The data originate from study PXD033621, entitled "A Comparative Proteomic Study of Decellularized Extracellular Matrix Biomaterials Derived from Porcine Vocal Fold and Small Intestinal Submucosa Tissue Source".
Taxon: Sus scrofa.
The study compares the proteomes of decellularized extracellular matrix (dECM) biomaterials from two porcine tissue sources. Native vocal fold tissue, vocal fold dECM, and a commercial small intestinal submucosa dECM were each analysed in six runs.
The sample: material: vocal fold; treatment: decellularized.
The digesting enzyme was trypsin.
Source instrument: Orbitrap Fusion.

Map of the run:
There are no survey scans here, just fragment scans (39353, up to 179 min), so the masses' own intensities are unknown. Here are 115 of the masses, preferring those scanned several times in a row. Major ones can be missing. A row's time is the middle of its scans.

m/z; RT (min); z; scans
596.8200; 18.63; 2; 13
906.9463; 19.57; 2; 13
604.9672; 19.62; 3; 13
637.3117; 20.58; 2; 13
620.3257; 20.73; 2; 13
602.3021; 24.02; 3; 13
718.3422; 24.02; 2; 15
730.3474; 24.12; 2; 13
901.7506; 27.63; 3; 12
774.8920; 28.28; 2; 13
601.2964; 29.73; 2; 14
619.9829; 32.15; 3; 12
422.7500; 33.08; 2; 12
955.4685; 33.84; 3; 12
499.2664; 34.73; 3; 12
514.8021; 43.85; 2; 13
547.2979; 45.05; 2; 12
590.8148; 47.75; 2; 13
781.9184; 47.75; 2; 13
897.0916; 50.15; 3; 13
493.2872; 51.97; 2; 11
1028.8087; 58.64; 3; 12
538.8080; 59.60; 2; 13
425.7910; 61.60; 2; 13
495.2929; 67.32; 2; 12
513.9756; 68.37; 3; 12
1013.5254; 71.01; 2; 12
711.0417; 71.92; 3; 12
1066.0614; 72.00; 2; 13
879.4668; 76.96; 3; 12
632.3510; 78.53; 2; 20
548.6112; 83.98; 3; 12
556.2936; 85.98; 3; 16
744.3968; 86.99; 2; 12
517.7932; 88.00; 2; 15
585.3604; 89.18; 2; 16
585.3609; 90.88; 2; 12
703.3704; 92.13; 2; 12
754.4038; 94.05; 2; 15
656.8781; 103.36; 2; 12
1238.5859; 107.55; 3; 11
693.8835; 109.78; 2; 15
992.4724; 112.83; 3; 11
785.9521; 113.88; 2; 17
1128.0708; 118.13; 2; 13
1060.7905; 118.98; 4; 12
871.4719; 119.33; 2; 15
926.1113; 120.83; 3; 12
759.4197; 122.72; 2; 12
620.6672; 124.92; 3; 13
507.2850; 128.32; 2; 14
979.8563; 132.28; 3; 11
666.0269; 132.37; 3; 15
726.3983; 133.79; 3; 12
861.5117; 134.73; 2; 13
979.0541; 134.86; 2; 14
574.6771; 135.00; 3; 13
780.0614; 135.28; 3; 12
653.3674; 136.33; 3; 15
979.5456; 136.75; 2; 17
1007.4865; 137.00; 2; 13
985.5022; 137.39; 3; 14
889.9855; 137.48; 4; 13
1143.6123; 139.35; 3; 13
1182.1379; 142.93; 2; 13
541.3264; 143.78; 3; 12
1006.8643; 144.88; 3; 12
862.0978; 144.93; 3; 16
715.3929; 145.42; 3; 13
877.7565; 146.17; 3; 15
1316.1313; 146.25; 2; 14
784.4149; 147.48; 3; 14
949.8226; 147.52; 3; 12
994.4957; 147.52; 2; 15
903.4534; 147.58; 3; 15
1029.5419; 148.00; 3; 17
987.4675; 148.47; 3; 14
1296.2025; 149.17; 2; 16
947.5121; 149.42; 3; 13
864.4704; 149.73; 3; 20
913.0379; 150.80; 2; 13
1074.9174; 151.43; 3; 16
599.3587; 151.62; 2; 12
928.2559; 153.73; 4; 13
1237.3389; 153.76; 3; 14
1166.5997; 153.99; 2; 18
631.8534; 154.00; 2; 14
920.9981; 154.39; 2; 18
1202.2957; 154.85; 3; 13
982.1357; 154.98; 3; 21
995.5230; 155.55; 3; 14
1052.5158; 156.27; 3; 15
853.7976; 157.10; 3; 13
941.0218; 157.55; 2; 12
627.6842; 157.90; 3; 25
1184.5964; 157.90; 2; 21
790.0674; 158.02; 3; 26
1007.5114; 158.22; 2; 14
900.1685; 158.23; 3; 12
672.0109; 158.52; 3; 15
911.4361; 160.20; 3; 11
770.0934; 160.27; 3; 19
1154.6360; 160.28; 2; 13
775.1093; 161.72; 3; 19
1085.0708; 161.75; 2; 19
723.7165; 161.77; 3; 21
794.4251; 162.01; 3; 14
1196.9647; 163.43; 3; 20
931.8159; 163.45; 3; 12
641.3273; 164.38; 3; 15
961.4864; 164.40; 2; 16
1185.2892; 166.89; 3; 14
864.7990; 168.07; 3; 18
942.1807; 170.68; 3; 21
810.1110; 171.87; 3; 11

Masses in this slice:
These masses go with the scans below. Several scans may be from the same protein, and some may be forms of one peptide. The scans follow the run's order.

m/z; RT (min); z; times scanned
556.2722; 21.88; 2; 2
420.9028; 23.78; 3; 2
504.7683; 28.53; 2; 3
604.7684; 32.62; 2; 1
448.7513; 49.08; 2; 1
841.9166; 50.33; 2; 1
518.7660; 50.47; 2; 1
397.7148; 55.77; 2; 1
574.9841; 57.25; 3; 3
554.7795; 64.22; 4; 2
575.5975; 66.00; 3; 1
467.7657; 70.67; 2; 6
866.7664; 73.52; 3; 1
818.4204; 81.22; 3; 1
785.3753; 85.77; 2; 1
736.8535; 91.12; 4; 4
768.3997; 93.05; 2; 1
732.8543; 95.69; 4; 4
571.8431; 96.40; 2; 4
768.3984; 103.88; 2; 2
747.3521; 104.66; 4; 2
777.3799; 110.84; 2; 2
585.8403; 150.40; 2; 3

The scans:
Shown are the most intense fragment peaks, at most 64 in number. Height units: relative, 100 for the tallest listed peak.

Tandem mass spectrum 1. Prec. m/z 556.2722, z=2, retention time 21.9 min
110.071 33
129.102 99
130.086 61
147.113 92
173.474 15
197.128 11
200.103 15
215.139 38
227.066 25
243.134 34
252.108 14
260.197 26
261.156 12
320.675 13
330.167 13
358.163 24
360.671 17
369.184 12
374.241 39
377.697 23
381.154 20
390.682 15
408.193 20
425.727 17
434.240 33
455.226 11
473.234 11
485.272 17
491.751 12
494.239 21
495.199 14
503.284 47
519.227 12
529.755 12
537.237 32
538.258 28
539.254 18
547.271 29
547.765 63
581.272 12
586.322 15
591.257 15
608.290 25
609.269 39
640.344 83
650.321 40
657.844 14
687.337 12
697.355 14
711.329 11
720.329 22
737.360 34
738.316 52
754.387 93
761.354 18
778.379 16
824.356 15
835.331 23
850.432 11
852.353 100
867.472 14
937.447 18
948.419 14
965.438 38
Interpretation: (+27.99)-TDLNHENLK
How sure: fairly high
Peak labels:
852.353,b7
129.102,y1-H2O
754.387,y6
147.113,y1
640.344,y5
547.765,precursor-NH3++
130.086,y1-NH3
738.316,b6
503.284,y4
374.241,y3
609.269,b5
965.438,b8
737.360,y6-NH3
110.071,immonium H
434.240,y7++
547.271,precursor-H2O++
260.197,y2
227.066,b2-H2O
358.163,b3
835.331,b7-NH3
377.697,y6++
494.239,int(LNHE)
381.154,int(NHE)
937.447,a8
485.272,y4-H2O
425.727,y7-NH3++
824.356,a7
591.257,b5-H2O
948.419,b8-NH3
252.108,int(NH)
495.199,int(NHEN)
867.472,y7
330.167,a3
320.675,y5++
581.272,a5
369.184,y6-NH3++
491.751,y8++

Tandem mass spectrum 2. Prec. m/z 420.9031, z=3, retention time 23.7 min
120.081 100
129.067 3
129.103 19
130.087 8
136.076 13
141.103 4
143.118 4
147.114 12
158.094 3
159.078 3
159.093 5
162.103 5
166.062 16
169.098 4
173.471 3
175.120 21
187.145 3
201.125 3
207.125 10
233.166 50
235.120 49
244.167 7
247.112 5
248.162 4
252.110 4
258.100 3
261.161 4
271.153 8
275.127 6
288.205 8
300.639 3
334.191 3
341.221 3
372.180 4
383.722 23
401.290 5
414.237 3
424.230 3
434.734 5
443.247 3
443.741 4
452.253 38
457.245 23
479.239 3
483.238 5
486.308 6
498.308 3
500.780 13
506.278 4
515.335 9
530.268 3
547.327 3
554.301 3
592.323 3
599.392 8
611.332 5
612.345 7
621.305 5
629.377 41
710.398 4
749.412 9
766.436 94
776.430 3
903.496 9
Interpretation: FLPHHNNLLR
How sure: high
Peak labels:
120.081,immonium F
766.436,y6
233.166,a2
235.120,int(PH)
629.377,y5
452.253,y7++
383.722,y6++
175.120,y1
500.780,y8++
207.125,int(PH-CO)
515.335,y4
903.496,y7
749.412,y6-NH3
288.205,y2
612.345,y5-NH3
275.127,int(HH)
401.290,y3
261.161,b2
372.180,int(PHH)
443.741,y7-NH3++
252.110,int(HN)
334.191,y8+++
479.239,int(HNNL)
498.308,y4-NH3
341.221,int(NLL)
158.094,y1-NH3

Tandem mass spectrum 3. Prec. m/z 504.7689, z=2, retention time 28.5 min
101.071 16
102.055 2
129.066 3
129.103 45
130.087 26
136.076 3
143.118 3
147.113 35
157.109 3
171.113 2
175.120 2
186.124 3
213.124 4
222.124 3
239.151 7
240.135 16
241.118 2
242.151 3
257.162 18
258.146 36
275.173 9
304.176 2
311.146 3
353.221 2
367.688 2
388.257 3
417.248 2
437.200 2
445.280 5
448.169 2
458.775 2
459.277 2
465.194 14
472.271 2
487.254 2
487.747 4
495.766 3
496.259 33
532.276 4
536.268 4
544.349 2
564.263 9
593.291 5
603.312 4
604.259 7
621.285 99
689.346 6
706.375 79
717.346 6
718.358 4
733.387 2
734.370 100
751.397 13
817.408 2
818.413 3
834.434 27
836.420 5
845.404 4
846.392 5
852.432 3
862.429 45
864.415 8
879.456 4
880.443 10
Interpretation: RFC(+58.01)VGLQK
How sure: high
Peak labels:
734.370,b6
621.285,b5
706.375,a6
862.429,b7
129.103,y1-H2O
258.146,y2-NH3
147.113,y1
496.259,precursor-NH3++
834.434,a7
130.087,y1-NH3
257.162,y2-H2O
101.071,immonium Q
465.194,b3
564.263,b4
275.173,y2
604.259,b5-NH3
717.346,b6-NH3
593.291,a5
445.280,y4
845.404,b7-NH3
536.268,a4
852.432,y7
242.151,int(LQ)
495.766,precursor-H2O++
143.118,int(GL-CO)
388.257,y3
311.146,b5++
304.176,b2
448.169,b3-NH3
367.688,b6++
437.200,a3
544.349,y5
171.113,int(GL)

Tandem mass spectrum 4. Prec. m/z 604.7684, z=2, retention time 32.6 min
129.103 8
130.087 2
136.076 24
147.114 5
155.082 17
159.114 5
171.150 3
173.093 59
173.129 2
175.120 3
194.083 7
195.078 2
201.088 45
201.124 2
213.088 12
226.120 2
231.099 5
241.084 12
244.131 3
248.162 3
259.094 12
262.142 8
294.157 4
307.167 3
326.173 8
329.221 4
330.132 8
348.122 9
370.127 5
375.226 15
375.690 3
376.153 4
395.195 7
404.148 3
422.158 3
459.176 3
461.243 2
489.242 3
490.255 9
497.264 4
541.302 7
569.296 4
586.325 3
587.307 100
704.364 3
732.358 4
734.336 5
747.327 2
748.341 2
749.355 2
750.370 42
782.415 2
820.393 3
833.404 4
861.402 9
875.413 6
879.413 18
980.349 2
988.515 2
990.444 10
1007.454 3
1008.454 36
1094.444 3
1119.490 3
Interpretation: AEEEYPDLS(+27.99)K
How sure: fairly high
Peak labels:
587.307,y5
173.093,a2
201.088,b2
750.370,y6
1008.454,y8
136.076,immonium Y
879.413,y7
375.226,y3
259.094,int(EE)
213.088,int(PD)
241.084,int(EE-H2O)
990.444,y8-H2O
861.402,y7-H2O
490.255,y4
326.173,int(PDL)
129.103,y1-H2O
330.132,b3
262.142,y2
231.099,int(EE-CO)
147.114,y1
294.157,y5++
569.296,y5-H2O
376.153,int(YPD)
732.358,y6-H2O
459.176,b4
375.690,y6++
422.158,int(EEY)
244.131,y2-H2O
1119.490,y9-H2O
404.148,int(EEY-H2O)
130.087,y1-NH3

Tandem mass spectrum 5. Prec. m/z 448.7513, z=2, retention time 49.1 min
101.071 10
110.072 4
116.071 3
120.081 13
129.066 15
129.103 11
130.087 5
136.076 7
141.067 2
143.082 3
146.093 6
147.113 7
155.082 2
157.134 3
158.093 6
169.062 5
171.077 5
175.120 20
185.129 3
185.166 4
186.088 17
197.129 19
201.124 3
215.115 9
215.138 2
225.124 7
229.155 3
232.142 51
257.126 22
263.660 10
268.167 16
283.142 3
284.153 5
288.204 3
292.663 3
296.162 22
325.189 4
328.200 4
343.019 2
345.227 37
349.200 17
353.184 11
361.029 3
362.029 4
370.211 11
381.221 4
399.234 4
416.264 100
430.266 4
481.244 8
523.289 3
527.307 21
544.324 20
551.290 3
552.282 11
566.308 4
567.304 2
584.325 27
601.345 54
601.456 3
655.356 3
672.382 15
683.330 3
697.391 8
Interpretation: (-17.03)-QLAGQALGR
How sure: high
Peak labels:
416.264,y4
601.345,y6
232.142,y2
345.227,y3
296.162,b3
257.126,int(AGQ)
175.120,y1
544.324,y5
197.129,a2
186.088,int(GQ)
268.167,a3
672.382,y7
129.066,int(AG)
552.282,b6
353.184,b4
370.211,int(LAGQ)
101.071,immonium Q
215.115,y2-NH3
481.244,b5
225.124,b2
158.093,y1-NH3
399.234,y4-NH3
325.189,a4
328.200,y3-NH3
655.356,y7-NH3
292.663,y6-NH3++
157.134,int(LA-CO)
185.129,int(LA)

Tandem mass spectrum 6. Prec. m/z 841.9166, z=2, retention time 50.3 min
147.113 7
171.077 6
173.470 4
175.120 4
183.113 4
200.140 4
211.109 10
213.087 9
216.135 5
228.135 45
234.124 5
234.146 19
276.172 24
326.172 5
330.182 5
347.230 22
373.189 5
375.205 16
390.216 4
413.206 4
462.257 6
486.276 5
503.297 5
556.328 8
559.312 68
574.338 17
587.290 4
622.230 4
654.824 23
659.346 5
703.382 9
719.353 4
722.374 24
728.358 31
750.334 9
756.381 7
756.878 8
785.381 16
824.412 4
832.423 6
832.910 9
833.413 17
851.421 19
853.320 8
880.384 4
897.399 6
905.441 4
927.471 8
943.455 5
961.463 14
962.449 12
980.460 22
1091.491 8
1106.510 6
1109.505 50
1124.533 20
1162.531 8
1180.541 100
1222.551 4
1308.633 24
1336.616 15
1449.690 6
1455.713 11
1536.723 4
Interpretation: LNFKAEEEYPDLSK
How sure: high
Peak labels:
1180.541,y10
559.312,y5
1109.505,y9
228.135,b2
728.358,y12++
722.374,y6
276.172,int(FK)
1308.633,y11
654.824,y11++
980.460,y8
347.230,y3
1124.533,b9
851.421,y7
234.146,y2
574.338,b5
833.413,precursor-NH3++
785.381,y13++
375.205,b3
1336.616,b11
961.463,b8
962.449,y8-H2O
1455.713,y12
211.109,b2-NH3
832.910,precursor-H2O++
213.087,int(PD)
703.382,b6
1091.491,y9-H2O
1162.531,y10-H2O
556.328,b5-H2O
147.113,y1
832.423,b7
1449.690,b12
462.257,y4
1106.510,b9-H2O
216.135,y2-H2O
486.276,b4-NH3
503.297,b4
943.455,b8-H2O
326.172,int(PDL)
413.206,int(PDLS)
390.216,int(NFK)
200.140,a2
719.353,y12-H2O++
1536.723,b13

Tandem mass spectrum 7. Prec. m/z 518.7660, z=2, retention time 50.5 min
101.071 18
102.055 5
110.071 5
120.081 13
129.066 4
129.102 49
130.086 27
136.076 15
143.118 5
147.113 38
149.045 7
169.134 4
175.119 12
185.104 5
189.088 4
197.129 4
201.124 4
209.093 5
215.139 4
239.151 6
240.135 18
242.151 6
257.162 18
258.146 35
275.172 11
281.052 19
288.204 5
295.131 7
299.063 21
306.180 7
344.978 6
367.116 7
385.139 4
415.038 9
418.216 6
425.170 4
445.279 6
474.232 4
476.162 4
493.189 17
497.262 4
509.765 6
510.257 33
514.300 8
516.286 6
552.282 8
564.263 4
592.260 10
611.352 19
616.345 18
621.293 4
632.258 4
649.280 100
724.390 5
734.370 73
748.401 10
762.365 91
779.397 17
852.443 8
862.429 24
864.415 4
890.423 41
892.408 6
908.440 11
Compared with scan 3, this peptide measures about 27.99 Da heavier. Shared peaks include that scan's y1, y2, y4 and y7. Shifted by that mass: that scan's b3 to 493.189, b4 to 592.260, b5 to 649.280, b6 to 762.365, b7 to 890.423.
Interpretation: (+27.99)-RFC(+58.01)VGLQK
How sure: fairly high
Peak labels:
649.280,b5
762.365,b6
734.370,a6
129.102,y1-H2O
890.423,b7
147.113,y1
258.146,y2-NH3
510.257,precursor-NH3++
130.086,y1-NH3
862.429,a7
101.071,immonium Q
257.162,y2-H2O
493.189,b3
120.081,immonium F
275.172,y2
592.260,b4
852.443,y7
509.765,precursor-H2O++
242.151,int(LQ)
445.279,y4
185.104,b1
632.258,b5-NH3
476.162,b3-NH3
564.263,a4

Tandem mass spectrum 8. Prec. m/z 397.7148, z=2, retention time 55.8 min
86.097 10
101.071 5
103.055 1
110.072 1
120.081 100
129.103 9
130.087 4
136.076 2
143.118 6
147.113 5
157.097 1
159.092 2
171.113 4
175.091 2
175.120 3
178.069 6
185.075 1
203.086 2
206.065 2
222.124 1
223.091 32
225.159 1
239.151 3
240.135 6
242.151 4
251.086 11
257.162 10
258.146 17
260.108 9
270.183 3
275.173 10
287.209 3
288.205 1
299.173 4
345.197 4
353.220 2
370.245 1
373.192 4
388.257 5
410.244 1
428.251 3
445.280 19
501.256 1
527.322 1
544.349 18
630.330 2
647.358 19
Relative to scan 3, the neutral mass is about 214.11 Da lighter. Shared peaks include scan 3's y1, y2, y3, y4 and y5. Shifted by that mass: scan 3's b3 to 251.086 (b2 here).
Interpretation: FCVGLQK
How sure: high
Peak labels:
120.081,immonium F
223.091,a2
445.280,y4
647.358,y6
544.349,y5
258.146,y2-NH3
251.086,b2
86.097,immonium L/I
275.173,y2
257.162,y2-H2O
129.103,y1-H2O
260.108,int(CVG)
143.118,int(GL-CO)
101.071,immonium Q
147.113,y1
388.257,y3
242.151,int(LQ)
171.113,int(GL)
299.173,int(GLQ)
373.192,int(CVGL)
130.087,y1-NH3
270.183,int(VGL)
428.251,y4-NH3
203.086,int(CV)
175.091,int(CV-CO)
630.330,y6-NH3
157.097,int(VG)
527.322,y5-NH3
370.245,y3-H2O

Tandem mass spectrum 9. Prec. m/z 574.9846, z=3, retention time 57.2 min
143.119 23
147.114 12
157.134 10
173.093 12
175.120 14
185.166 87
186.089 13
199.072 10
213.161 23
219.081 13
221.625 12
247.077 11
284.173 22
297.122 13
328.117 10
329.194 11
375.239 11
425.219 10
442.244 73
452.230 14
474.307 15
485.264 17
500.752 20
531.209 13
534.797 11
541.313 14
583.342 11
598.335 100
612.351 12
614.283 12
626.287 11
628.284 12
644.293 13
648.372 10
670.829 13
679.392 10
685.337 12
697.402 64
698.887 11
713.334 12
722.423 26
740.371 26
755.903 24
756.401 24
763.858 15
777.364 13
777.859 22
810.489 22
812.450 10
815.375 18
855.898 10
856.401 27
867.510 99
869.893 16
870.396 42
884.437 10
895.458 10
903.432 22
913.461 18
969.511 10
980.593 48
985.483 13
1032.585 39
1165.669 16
Interpretation: VLDTEGQLGLVGSGLHK
How sure: high
Peak labels:
598.335,y6
867.510,y9
185.166,a2
697.402,y7
980.593,y10
756.401,y15++ isotope
755.903,y15++
213.161,b2
284.173,y2
810.489,y8
913.461,b9
1165.669,y12
541.313,y5
186.089,int(GQ)
147.114,y1
583.342,y12++
895.458,b9-H2O
812.450,y16++
679.392,y7-H2O

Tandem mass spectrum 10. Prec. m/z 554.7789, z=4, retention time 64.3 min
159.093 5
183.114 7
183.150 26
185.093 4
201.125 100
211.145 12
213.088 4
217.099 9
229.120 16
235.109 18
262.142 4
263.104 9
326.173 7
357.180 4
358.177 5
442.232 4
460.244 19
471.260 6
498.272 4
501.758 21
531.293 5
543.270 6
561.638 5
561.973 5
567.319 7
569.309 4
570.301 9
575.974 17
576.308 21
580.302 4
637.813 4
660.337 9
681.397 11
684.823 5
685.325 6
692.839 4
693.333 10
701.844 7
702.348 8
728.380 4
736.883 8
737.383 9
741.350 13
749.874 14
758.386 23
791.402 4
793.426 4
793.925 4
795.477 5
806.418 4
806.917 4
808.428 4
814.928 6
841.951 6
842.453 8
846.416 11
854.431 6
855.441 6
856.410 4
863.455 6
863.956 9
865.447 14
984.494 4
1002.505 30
Interpretation: DLFDPIIQDR(+0.98)HGGYKPTDK
How sure: fairly high
Peak labels:
201.125,a2
1002.505,y9
183.150,int(PI-CO)
758.386,y13++
501.758,y9++
576.308,y15+++ isotope
460.244,y4
235.109,int(FD-CO)
575.974,y15+++
229.120,b2
749.874,y13-NH3++
865.447,y8
211.145,int(PI)
693.333,y12-NH3++
863.956,y15++ isotope
263.104,int(FD)
702.348,y12++ isotope
326.173,int(DPI)
701.844,y12++
567.319,int(PIIQD)
863.455,y15++
814.928,y14++
358.177,b3-H2O
806.917,y14-NH3++ isotope
213.088,int(DP)
637.813,y11++
442.232,y4-H2O
791.402,y7-NH3
580.302,y10++
806.418,y14-NH3++
692.839,y12-H2O++
262.142,y2
808.428,y7
984.494,y9-H2O
357.180,int(IQD)
185.093,int(DP-CO)

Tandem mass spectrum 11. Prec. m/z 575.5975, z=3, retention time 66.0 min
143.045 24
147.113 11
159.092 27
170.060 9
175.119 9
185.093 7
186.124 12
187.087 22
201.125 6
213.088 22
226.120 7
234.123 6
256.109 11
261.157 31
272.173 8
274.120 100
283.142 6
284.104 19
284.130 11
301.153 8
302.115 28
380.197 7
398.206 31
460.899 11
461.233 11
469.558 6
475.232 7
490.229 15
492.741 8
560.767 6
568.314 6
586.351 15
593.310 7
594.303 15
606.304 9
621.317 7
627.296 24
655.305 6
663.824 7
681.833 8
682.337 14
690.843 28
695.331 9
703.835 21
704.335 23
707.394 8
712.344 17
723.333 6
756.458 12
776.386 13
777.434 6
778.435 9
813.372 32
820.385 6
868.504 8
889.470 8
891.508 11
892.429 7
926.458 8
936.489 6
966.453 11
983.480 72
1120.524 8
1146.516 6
Interpretation: DWPDAR(+0.98)GIWHNDNK
How sure: fairly high
Peak labels:
274.120,a2
983.480,y8
813.372,y6
261.157,y2
302.115,b2
159.092,immonium W
627.296,y5
704.335,y12-NH3++ isotope
213.088,int(PD)
703.835,y12-NH3++
284.104,b2-H2O
712.344,y12++
490.229,y4
147.113,y1
966.453,y8-NH3
606.304,y10++
926.458,y7
475.232,y12+++
663.824,y11++
185.093,int(PD-CO)
655.305,y11-NH3++

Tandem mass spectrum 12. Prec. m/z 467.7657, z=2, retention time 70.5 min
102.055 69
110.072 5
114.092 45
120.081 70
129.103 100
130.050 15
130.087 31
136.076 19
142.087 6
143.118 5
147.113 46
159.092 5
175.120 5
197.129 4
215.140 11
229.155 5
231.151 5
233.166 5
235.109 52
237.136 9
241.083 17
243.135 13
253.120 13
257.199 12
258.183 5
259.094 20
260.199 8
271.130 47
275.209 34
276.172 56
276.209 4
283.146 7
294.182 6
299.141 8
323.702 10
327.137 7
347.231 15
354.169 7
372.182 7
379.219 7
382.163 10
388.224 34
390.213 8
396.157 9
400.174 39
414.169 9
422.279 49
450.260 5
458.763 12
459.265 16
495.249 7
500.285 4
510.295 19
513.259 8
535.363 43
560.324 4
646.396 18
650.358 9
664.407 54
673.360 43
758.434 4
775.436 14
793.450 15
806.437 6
Interpretation: (+27.99)-IEEIFKK
How sure: fairly high
Peak labels:
129.103,y1-H2O
120.081,immonium F
102.055,immonium E
276.172,int(FK)
664.407,y5
422.279,y3
271.130,b2
147.113,y1
114.092,a1
535.363,y4
400.174,b3
275.209,y2
388.224,y6-H2O++
130.087,y1-NH3
259.094,int(EE)
646.396,y5-H2O
241.083,int(EE-H2O)
793.450,y6
775.436,y6-H2O
253.120,b2-H2O
243.135,a2
257.199,y2-H2O
458.763,precursor-H2O++
382.163,b3-H2O
323.702,y5-H2O++
513.259,b4
372.182,a3
495.249,b4-H2O
142.087,b1
258.183,y2-NH3

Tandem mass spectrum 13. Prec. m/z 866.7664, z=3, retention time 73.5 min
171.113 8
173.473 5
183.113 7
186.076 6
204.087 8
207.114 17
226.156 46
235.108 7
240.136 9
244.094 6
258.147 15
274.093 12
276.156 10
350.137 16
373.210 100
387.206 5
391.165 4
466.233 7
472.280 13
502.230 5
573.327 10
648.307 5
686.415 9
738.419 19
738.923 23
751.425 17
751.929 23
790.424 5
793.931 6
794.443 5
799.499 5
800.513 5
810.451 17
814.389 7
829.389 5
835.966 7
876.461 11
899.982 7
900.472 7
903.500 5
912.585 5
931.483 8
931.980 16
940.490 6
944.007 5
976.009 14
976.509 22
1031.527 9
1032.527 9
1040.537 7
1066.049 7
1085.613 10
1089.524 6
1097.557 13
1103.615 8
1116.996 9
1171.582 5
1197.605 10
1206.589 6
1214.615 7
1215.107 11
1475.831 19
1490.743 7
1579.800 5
Interpretation: GISFDQAQM(+15.99)EPSQNHLLLTVPKE
How sure: high
Peak labels:
373.210,y3
226.156,int(PK)
738.923,y13++ isotope
976.509,y17++ isotope
1475.831,y13
738.419,y13++
207.114,int(SF-CO)
931.980,y16-NH3++
350.137,int(SFD)
258.147,b3
976.009,y17++
472.280,y4
1097.557,y19++
1215.107,y21++ isotope
876.461,y15++
573.327,y5
276.156,y2
686.415,y6
1031.527,y18-NH3++
240.136,b3-H2O
931.483,y16-H2O++
171.113,b2
235.108,int(SF)
1214.615,y21++
244.094,int(DQ)
793.931,y14-H2O++
940.490,y16++
799.499,y7
387.206,b4-H2O
829.389,b8-H2O
502.230,b5-H2O
944.007,y17-CH4SO++
648.307,b6
912.585,y8
391.165,int(FDQ)

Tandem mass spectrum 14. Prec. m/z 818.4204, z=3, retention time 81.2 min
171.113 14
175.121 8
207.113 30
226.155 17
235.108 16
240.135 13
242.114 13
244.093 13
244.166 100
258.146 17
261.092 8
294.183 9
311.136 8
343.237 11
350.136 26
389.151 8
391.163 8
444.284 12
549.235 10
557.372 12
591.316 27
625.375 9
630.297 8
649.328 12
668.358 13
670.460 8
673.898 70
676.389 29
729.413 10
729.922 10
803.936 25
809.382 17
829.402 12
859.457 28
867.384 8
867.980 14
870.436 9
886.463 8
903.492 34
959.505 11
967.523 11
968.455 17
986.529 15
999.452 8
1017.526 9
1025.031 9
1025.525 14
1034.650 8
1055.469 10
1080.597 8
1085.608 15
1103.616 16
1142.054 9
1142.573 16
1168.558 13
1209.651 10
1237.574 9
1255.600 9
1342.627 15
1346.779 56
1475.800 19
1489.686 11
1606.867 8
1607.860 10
Against scan 13, this peptide measures about 145.04 Da lighter. Shared peaks include scan 13's b2 and b3. Shifted by that mass, divided by the ion's charge: scan 13's y15++ to 803.936 (y14++ here), y16++ to 867.980 (y15++ here), y17++ to 903.492 (y16++ here), y19++ to 1025.031 (y18++ here).
Interpretation: GISFDQAQMEPSQNHLLLTVPK
How sure: high
Peak labels:
244.166,y2
673.898,y12++
1346.779,y12
903.492,y16++
207.113,int(SF-CO)
859.457,y15-NH3++
350.136,int(SFD)
803.936,y14++
1475.800,y13
258.146,b3
226.155,y2-H2O
235.108,int(SF)
1025.525,y18++ isotope
171.113,b2
867.980,y15++
240.135,b3-H2O
244.093,int(DQ)
557.372,y5
829.402,b8-H2O
444.284,y4
343.237,y3
967.523,y17++
1607.860,y14 isotope
729.413,y13-H2O++
1142.054,y20++
625.375,y11++
1025.031,y18++
630.297,b6-H2O
670.460,y6
1034.650,y9
261.092,int(ME)
391.163,int(FDQ)
1606.867,y14
389.151,int(QME)

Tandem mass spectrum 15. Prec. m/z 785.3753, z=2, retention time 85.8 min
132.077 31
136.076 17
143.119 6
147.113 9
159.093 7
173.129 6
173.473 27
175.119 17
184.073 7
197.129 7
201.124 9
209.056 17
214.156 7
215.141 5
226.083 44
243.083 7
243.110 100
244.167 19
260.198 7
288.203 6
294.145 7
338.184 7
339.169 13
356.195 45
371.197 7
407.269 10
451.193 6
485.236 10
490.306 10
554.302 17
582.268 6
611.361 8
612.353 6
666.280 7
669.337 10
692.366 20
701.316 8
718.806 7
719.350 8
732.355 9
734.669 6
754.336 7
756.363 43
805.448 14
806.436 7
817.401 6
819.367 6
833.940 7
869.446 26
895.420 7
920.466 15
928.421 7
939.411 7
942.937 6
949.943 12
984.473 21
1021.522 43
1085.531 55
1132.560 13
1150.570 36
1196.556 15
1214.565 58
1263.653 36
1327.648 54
Interpretation: NQLETDISDM(+15.99)FLK
How sure: high
Peak labels:
243.110,b2
1214.565,y10
1085.531,y9
1327.648,y11
356.195,b3
226.083,b2-NH3
1021.522,y9-CH4SO
756.363,y6
1150.570,y10-CH4SO
1263.653,y11-CH4SO
869.446,y7
984.473,y8
692.366,y6-CH4SO
554.302,y4
1196.556,y10-H2O
805.448,y7-CH4SO
339.169,b3-NH3
407.269,y3
490.306,y4-CH4SO
669.337,y5
485.236,b4
201.124,int(IS)
147.113,y1
719.350,y12-H2O++
701.316,b6
260.198,y2
338.184,b3-H2O
371.197,int(QLE)
173.129,int(IS-CO)

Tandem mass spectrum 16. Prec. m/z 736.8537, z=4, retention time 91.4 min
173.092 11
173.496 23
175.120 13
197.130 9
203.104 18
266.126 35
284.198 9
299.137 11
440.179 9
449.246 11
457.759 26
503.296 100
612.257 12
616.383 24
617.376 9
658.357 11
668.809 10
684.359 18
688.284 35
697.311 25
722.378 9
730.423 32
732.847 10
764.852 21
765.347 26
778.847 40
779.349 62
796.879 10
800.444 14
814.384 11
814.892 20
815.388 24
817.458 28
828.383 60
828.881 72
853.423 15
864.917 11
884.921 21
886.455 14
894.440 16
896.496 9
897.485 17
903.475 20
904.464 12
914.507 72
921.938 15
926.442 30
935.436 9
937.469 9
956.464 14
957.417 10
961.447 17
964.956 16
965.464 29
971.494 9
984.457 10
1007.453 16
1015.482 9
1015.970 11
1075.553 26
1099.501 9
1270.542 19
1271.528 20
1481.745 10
Interpretation: AGHPFM(+15.99)WNEHLGYVLTC(+58.01)PSNLGTGLR
How sure: high
Peak labels:
503.296,y5
828.881,b14++ isotope
914.507,y9
779.349,b13++ isotope
828.383,b14++
778.847,b13++
266.126,b3
730.423,y7
926.442,b16-H2O++
817.458,y8
457.759,y9++
697.311,b12++
616.383,y6
884.921,b15++
897.485,y9-NH3
1007.453,b17-NH3++
175.120,y1
612.257,b10++
449.246,y9-NH3++
299.137,int(PSN)
957.417,b8
668.809,b11++
935.436,b16++
896.496,y9-H2O

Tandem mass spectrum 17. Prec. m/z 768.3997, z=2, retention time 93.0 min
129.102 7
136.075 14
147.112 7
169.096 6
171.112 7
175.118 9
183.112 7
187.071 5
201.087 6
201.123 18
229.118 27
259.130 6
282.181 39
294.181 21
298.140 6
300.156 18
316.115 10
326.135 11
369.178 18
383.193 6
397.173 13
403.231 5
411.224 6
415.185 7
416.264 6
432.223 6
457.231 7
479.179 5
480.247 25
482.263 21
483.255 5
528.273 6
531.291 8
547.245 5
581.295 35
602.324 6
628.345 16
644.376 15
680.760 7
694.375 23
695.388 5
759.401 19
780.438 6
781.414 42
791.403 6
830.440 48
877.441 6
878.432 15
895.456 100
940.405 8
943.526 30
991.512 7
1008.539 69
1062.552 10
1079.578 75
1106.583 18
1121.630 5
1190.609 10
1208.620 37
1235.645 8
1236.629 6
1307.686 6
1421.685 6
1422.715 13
Interpretation: LS(+27.99)VEALNSLTGEFK
How sure: medium
Other contenders: (+27.99)-LSVEALNSLTGEFK [very low]
Localization is not certain.
Peak labels, taking the likeliest candidate:
895.456,y8
1079.578,y10
1008.539,y9
781.414,y7
1208.620,y11
581.295,y5
229.118,b2
480.247,y4
694.375,y6
294.181,y2
759.401,precursor-H2O++
300.156,int(VEA)
201.123,a2
878.432,y8-NH3
1422.715,y13
1190.609,y11-H2O
1062.552,y10-NH3
531.291,y10-H2O++
129.102,y1-H2O
457.231,b4
415.185,int(S(+27.99)VEA)
147.112,y1
991.512,y9-NH3
1307.686,y12
528.273,b5
877.441,y8-H2O
201.087,int(EA)
187.071,int(GE)

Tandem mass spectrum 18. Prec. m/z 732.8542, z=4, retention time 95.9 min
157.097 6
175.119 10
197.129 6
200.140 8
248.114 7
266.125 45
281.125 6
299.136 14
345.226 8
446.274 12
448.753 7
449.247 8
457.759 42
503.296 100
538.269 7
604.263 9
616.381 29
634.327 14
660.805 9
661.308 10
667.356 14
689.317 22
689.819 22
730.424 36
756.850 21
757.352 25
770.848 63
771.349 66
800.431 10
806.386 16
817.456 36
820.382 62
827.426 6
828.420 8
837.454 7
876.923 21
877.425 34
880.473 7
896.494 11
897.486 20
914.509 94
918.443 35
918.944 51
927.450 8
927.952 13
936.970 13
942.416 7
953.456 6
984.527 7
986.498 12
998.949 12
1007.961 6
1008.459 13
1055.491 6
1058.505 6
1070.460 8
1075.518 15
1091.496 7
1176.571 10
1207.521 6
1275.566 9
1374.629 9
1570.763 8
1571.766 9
Against scan 16, the neutral mass is about 16.00 Da lighter. Shared peaks include scan 16's b3, y1, y5, y6, y7, y8, y9 and y9++. Moved by the same mass, divided by the ion's charge: that scan's b10++ to 604.263, b11++ to 660.805, b12++ to 689.317, b13++ to 770.848, b14++ to 820.382.
Interpretation: AGHPFMWNEHLGYVLTC(+58.01)PSNLGTGLR
How sure: high
Peak labels:
503.296,y5
914.509,y9
771.349,b13++ isotope
770.848,b13++
820.382,b14++
918.944,b16-NH3++
266.125,b3
457.759,y9++
730.424,y7
817.456,y8
918.443,b16-H2O++
877.425,b15++ isotope
616.381,y6
689.819,b12++ isotope
689.317,b12++
876.923,b15++
897.486,y9-NH3
1075.518,y10
299.136,int(PSN)
927.952,b16++ isotope
1008.459,b17++ isotope
446.274,y4
998.949,b17-H2O++
896.494,y9-H2O
175.119,y1
1176.571,y11
661.308,b11++ isotope
800.431,y8-NH3
660.805,b11++
604.263,b10++
449.247,y9-NH3++
1070.460,b9
345.226,y3
927.450,b16++
1091.496,b19-NH3++
248.114,b3-H2O
538.269,y10++
448.753,y9-H2O++
281.125,int(PSN-H2O)
1207.521,b10
1007.961,b17++
1058.505,y10-NH3

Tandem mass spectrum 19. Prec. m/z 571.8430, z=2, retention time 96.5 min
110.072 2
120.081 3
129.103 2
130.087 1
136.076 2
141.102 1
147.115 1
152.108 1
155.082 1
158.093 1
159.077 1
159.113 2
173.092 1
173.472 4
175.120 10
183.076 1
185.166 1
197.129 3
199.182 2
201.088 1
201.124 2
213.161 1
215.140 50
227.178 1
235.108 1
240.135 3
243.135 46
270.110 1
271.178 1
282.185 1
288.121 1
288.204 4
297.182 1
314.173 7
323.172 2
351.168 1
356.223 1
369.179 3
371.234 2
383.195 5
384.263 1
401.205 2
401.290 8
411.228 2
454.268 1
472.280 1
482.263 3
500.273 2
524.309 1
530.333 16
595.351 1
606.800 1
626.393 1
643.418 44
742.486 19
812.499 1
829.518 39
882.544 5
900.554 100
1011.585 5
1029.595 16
Interpretation: LEASVLELLR
How sure: high
Peak labels:
900.554,y8
215.140,a2
243.135,b2
643.418,y5
829.518,y7
742.486,y6
1029.595,y9
530.333,y4
175.120,y1
401.290,y3
314.173,b3
882.544,y8-H2O
383.195,b4-H2O
1011.585,y9-H2O
288.204,y2
482.263,b5-H2O
401.205,b4
500.273,b5
199.182,int(LL-CO)
270.110,int(EAS-H2O)
384.263,y3-NH3
812.499,y7-NH3
271.178,y2-NH3
201.088,int(EA)
183.076,int(EA-H2O)
159.077,int(AS)
595.351,b6-H2O
213.161,int(VL)
185.166,int(VL-CO)
227.178,int(LL)
288.121,int(EAS)
472.280,a5
173.092,int(EA-CO)
626.393,y5-NH3
158.093,y1-NH3

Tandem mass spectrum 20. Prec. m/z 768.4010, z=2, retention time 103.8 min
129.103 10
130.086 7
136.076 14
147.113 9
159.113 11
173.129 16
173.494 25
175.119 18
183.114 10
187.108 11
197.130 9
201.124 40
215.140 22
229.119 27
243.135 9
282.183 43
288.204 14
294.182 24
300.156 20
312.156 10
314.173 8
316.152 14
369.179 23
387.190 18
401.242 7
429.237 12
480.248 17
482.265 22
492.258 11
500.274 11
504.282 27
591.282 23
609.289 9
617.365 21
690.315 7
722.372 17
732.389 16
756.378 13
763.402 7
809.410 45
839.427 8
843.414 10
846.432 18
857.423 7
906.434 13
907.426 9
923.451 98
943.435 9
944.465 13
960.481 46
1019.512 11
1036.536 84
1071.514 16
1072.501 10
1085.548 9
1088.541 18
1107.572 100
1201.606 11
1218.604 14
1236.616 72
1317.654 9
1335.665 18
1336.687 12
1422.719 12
Interpretation: LSVEALNSLT(+27.99)GEFK
How sure: fairly high
Peak labels:
1107.572,y10
923.451,y8
1036.536,y9
1236.616,y11
809.410,y7
282.183,b3-H2O
201.124,b2
229.119,int(VE)
294.182,y2
591.282,y5-H2O
215.140,int(LT(+27.99)-CO)
482.265,b5-H2O
300.156,int(VEA)
387.190,int(SVEA)
480.248,y4
722.372,y6
173.129,a2
1218.604,y11-H2O
316.152,int(SVE)
906.434,y8-NH3
1422.719,y13
429.237,b4
159.113,int(SV-CO)
187.108,int(SV)
1019.512,y9-NH3
500.274,b5
129.103,y1-H2O
183.114,b2-H2O
609.289,y5
243.135,int(LT(+27.99))
147.113,y1
314.173,int(EAL)
401.242,a4
130.086,y1-NH3

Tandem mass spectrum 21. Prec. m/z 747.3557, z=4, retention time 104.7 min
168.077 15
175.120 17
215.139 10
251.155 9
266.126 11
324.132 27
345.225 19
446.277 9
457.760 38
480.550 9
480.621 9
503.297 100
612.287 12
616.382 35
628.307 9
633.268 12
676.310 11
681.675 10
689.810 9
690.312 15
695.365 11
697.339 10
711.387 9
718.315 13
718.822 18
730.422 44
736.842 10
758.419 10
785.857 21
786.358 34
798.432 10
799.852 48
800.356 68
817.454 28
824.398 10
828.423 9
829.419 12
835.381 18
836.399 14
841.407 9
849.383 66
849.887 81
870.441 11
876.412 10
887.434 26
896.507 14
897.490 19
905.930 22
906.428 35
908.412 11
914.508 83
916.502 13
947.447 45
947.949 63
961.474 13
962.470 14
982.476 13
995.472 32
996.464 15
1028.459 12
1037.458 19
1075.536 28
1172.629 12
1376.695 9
Relative to scan 16, this peptide measures about 42.01 Da heavier. The peaks in common include that scan's y1, y5, y6, y7, y8, y9 and y9++. Shifted by that mass, divided by the ion's charge: scan 16's b10++ to 633.268, b11++ to 689.810, b12++ to 718.315, b13++ to 799.852, b14++ to 849.383.
Interpretation: (+42.01)-AGH(+15.99)PFMWNEHLGYVLTC(+58.01)PSNLGTGLR
How sure: low
Other contenders: (+42.01)-AGHPFM(+15.99)WNEHLGYVLTC(+58.01)PSNLGTGLR [very low]
Localization is not certain.
Peak labels, taking the likeliest candidate:
503.297,y5
914.508,y9
849.887,b14++ isotope
800.356,b13++ isotope
849.383,b14++
947.949,b16-NH3++
799.852,b13++
947.447,b16-H2O++
730.422,y7
457.760,y9++
906.428,b15++ isotope
616.382,y6
817.454,y8
1075.536,y10
324.132,b3
905.930,b15++
897.490,y9-NH3
345.225,y3
718.822,b12++ isotope
175.120,y1
690.312,b11++ isotope
896.507,y9-H2O
718.315,b12++
633.268,b10++
1028.459,b17-NH3++
215.139,int(LT)
689.810,b11++
446.277,y4

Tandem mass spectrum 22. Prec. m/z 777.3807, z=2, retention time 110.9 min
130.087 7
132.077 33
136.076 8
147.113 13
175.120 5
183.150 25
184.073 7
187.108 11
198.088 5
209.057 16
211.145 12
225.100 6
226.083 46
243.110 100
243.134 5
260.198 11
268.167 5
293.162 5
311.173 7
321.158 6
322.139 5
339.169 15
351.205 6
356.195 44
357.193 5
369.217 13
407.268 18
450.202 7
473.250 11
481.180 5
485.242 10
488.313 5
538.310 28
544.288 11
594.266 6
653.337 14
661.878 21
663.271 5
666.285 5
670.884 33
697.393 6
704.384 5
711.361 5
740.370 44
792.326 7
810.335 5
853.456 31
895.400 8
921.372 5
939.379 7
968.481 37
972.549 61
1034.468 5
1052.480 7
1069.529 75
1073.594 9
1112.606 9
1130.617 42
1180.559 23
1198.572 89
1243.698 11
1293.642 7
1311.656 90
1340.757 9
Relative to scan 15, this peptide measures about 15.99 Da lighter. The peaks in common include that scan's b2, b3, b4, y1, y2 and y3. Moved by the same mass: that scan's y4 to 538.310, y5 to 653.337, y6 to 740.370, y7 to 853.456, y8 to 968.481.
Interpretation: NQLETDISDMFLK
How sure: high
Peak labels:
243.110,b2
1311.656,y11
1198.572,y10
1069.529,y9
226.083,b2-NH3
740.370,y6
356.195,b3
968.481,y8
853.456,y7
538.310,y4
1180.559,y10-H2O
407.268,y3
339.169,b3-NH3
653.337,y5
147.113,y1
260.198,y2
485.242,b4
1293.642,y11-H2O
130.087,y1-NH3
225.100,b2-H2O
243.134,int(LE)
481.180,int(SDMF)
711.361,y12-H2O++

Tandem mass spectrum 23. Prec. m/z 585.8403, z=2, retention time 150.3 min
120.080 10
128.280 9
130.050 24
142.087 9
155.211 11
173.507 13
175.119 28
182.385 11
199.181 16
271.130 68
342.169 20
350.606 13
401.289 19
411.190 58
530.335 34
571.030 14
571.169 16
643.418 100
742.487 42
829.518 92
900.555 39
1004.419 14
Relative to scan 19, the neutral mass is about 27.99 Da heavier. Shared peaks include that scan's y1, y3, y4, y5, y6, y7 and y8. Shifted by that mass: that scan's b2 to 271.130, b3 to 342.169.
Interpretation: (+27.99)-LEASVLELLR
How sure: fairly high
Peak labels:
643.418,y5
829.518,y7
271.130,b2
411.190,b4-H2O
742.487,y6
900.555,y8
530.335,y4
175.119,y1
342.169,b3
401.289,y3
142.087,b1

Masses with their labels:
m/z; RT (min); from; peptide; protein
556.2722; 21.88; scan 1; (+27.99)-TDLNHENLK; CKM
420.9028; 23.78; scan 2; FLPHHNNLLR; BPIFB5
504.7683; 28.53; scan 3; RFC(+58.01)VGLQK; CKM
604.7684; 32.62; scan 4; AEEEYPDLS(+27.99)K; CKM
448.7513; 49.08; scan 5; (-17.03)-QLAGQALGR; EMILIN1
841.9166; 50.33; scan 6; LNFKAEEEYPDLSK; CKM
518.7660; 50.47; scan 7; (+27.99)-RFC(+58.01)VGLQK; CKM
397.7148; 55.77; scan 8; FCVGLQK; CKM
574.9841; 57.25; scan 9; VLDTEGQLGLVGSGLHK; EMILIN1
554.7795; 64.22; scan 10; DLFDPIIQDR(+0.98)HGGYKPTDK; CKM
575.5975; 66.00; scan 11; DWPDAR(+0.98)GIWHNDNK; CKM (or a close relative)
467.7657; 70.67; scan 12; (+27.99)-IEEIFKK; CKM
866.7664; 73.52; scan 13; GISFDQAQM(+15.99)EPSQNHLLLTVPKE; BPIFB5
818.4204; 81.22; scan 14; GISFDQAQMEPSQNHLLLTVPK; BPIFB5
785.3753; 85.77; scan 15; NQLETDISDM(+15.99)FLK; BPIFB5
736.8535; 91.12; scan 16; AGHPFM(+15.99)WNEHLGYVLTC(+58.01)PSNLGTGLR; CKM
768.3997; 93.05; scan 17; LS(+27.99)VEALNSLTGEFK (site uncertain); CKM
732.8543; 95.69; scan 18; AGHPFMWNEHLGYVLTC(+58.01)PSNLGTGLR; CKM
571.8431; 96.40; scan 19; LEASVLELLR; BPIFB5
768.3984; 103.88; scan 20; LSVEALNSLT(+27.99)GEFK; CKM
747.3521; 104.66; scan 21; (+42.01)-AGH(+15.99)PFMWNEHLGYVLTC(+58.01)PSNLGTGLR (uncertain); CKM, if the peptide is right
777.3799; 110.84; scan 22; NQLETDISDMFLK; BPIFB5
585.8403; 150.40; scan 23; (+27.99)-LEASVLELLR; BPIFB5

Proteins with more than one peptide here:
- Scans 1, 3, 4, 6, 7, 8, 10, 11, 12, 16, 17, 18 and 20: 10 peptides of Creatine kinase M-type (CKM, Q5XLD3). These scans cover residues 12-25, 87-105, 108-116, 157-170, 210-223 and 252-292 of its 381 residues. 1 of the peptides could also come from a close relative. Scan 21 may belong here too.
- Scans 2, 13, 14, 15, 19, 22 and 23: 5 peptides of Long palate lung and nasal epithelium protein 5 (BPIFB5, A0A4X1T131). These scans cover residues 32-44, 438-447, 450-459 and 470-492 of its 492 residues.
- Scans 5 and 9: 2 peptides of EMILIN-1 (EMILIN1, A0A8D1KQA7). These scans cover residues 618-626 and 783-799 of its 1292 residues.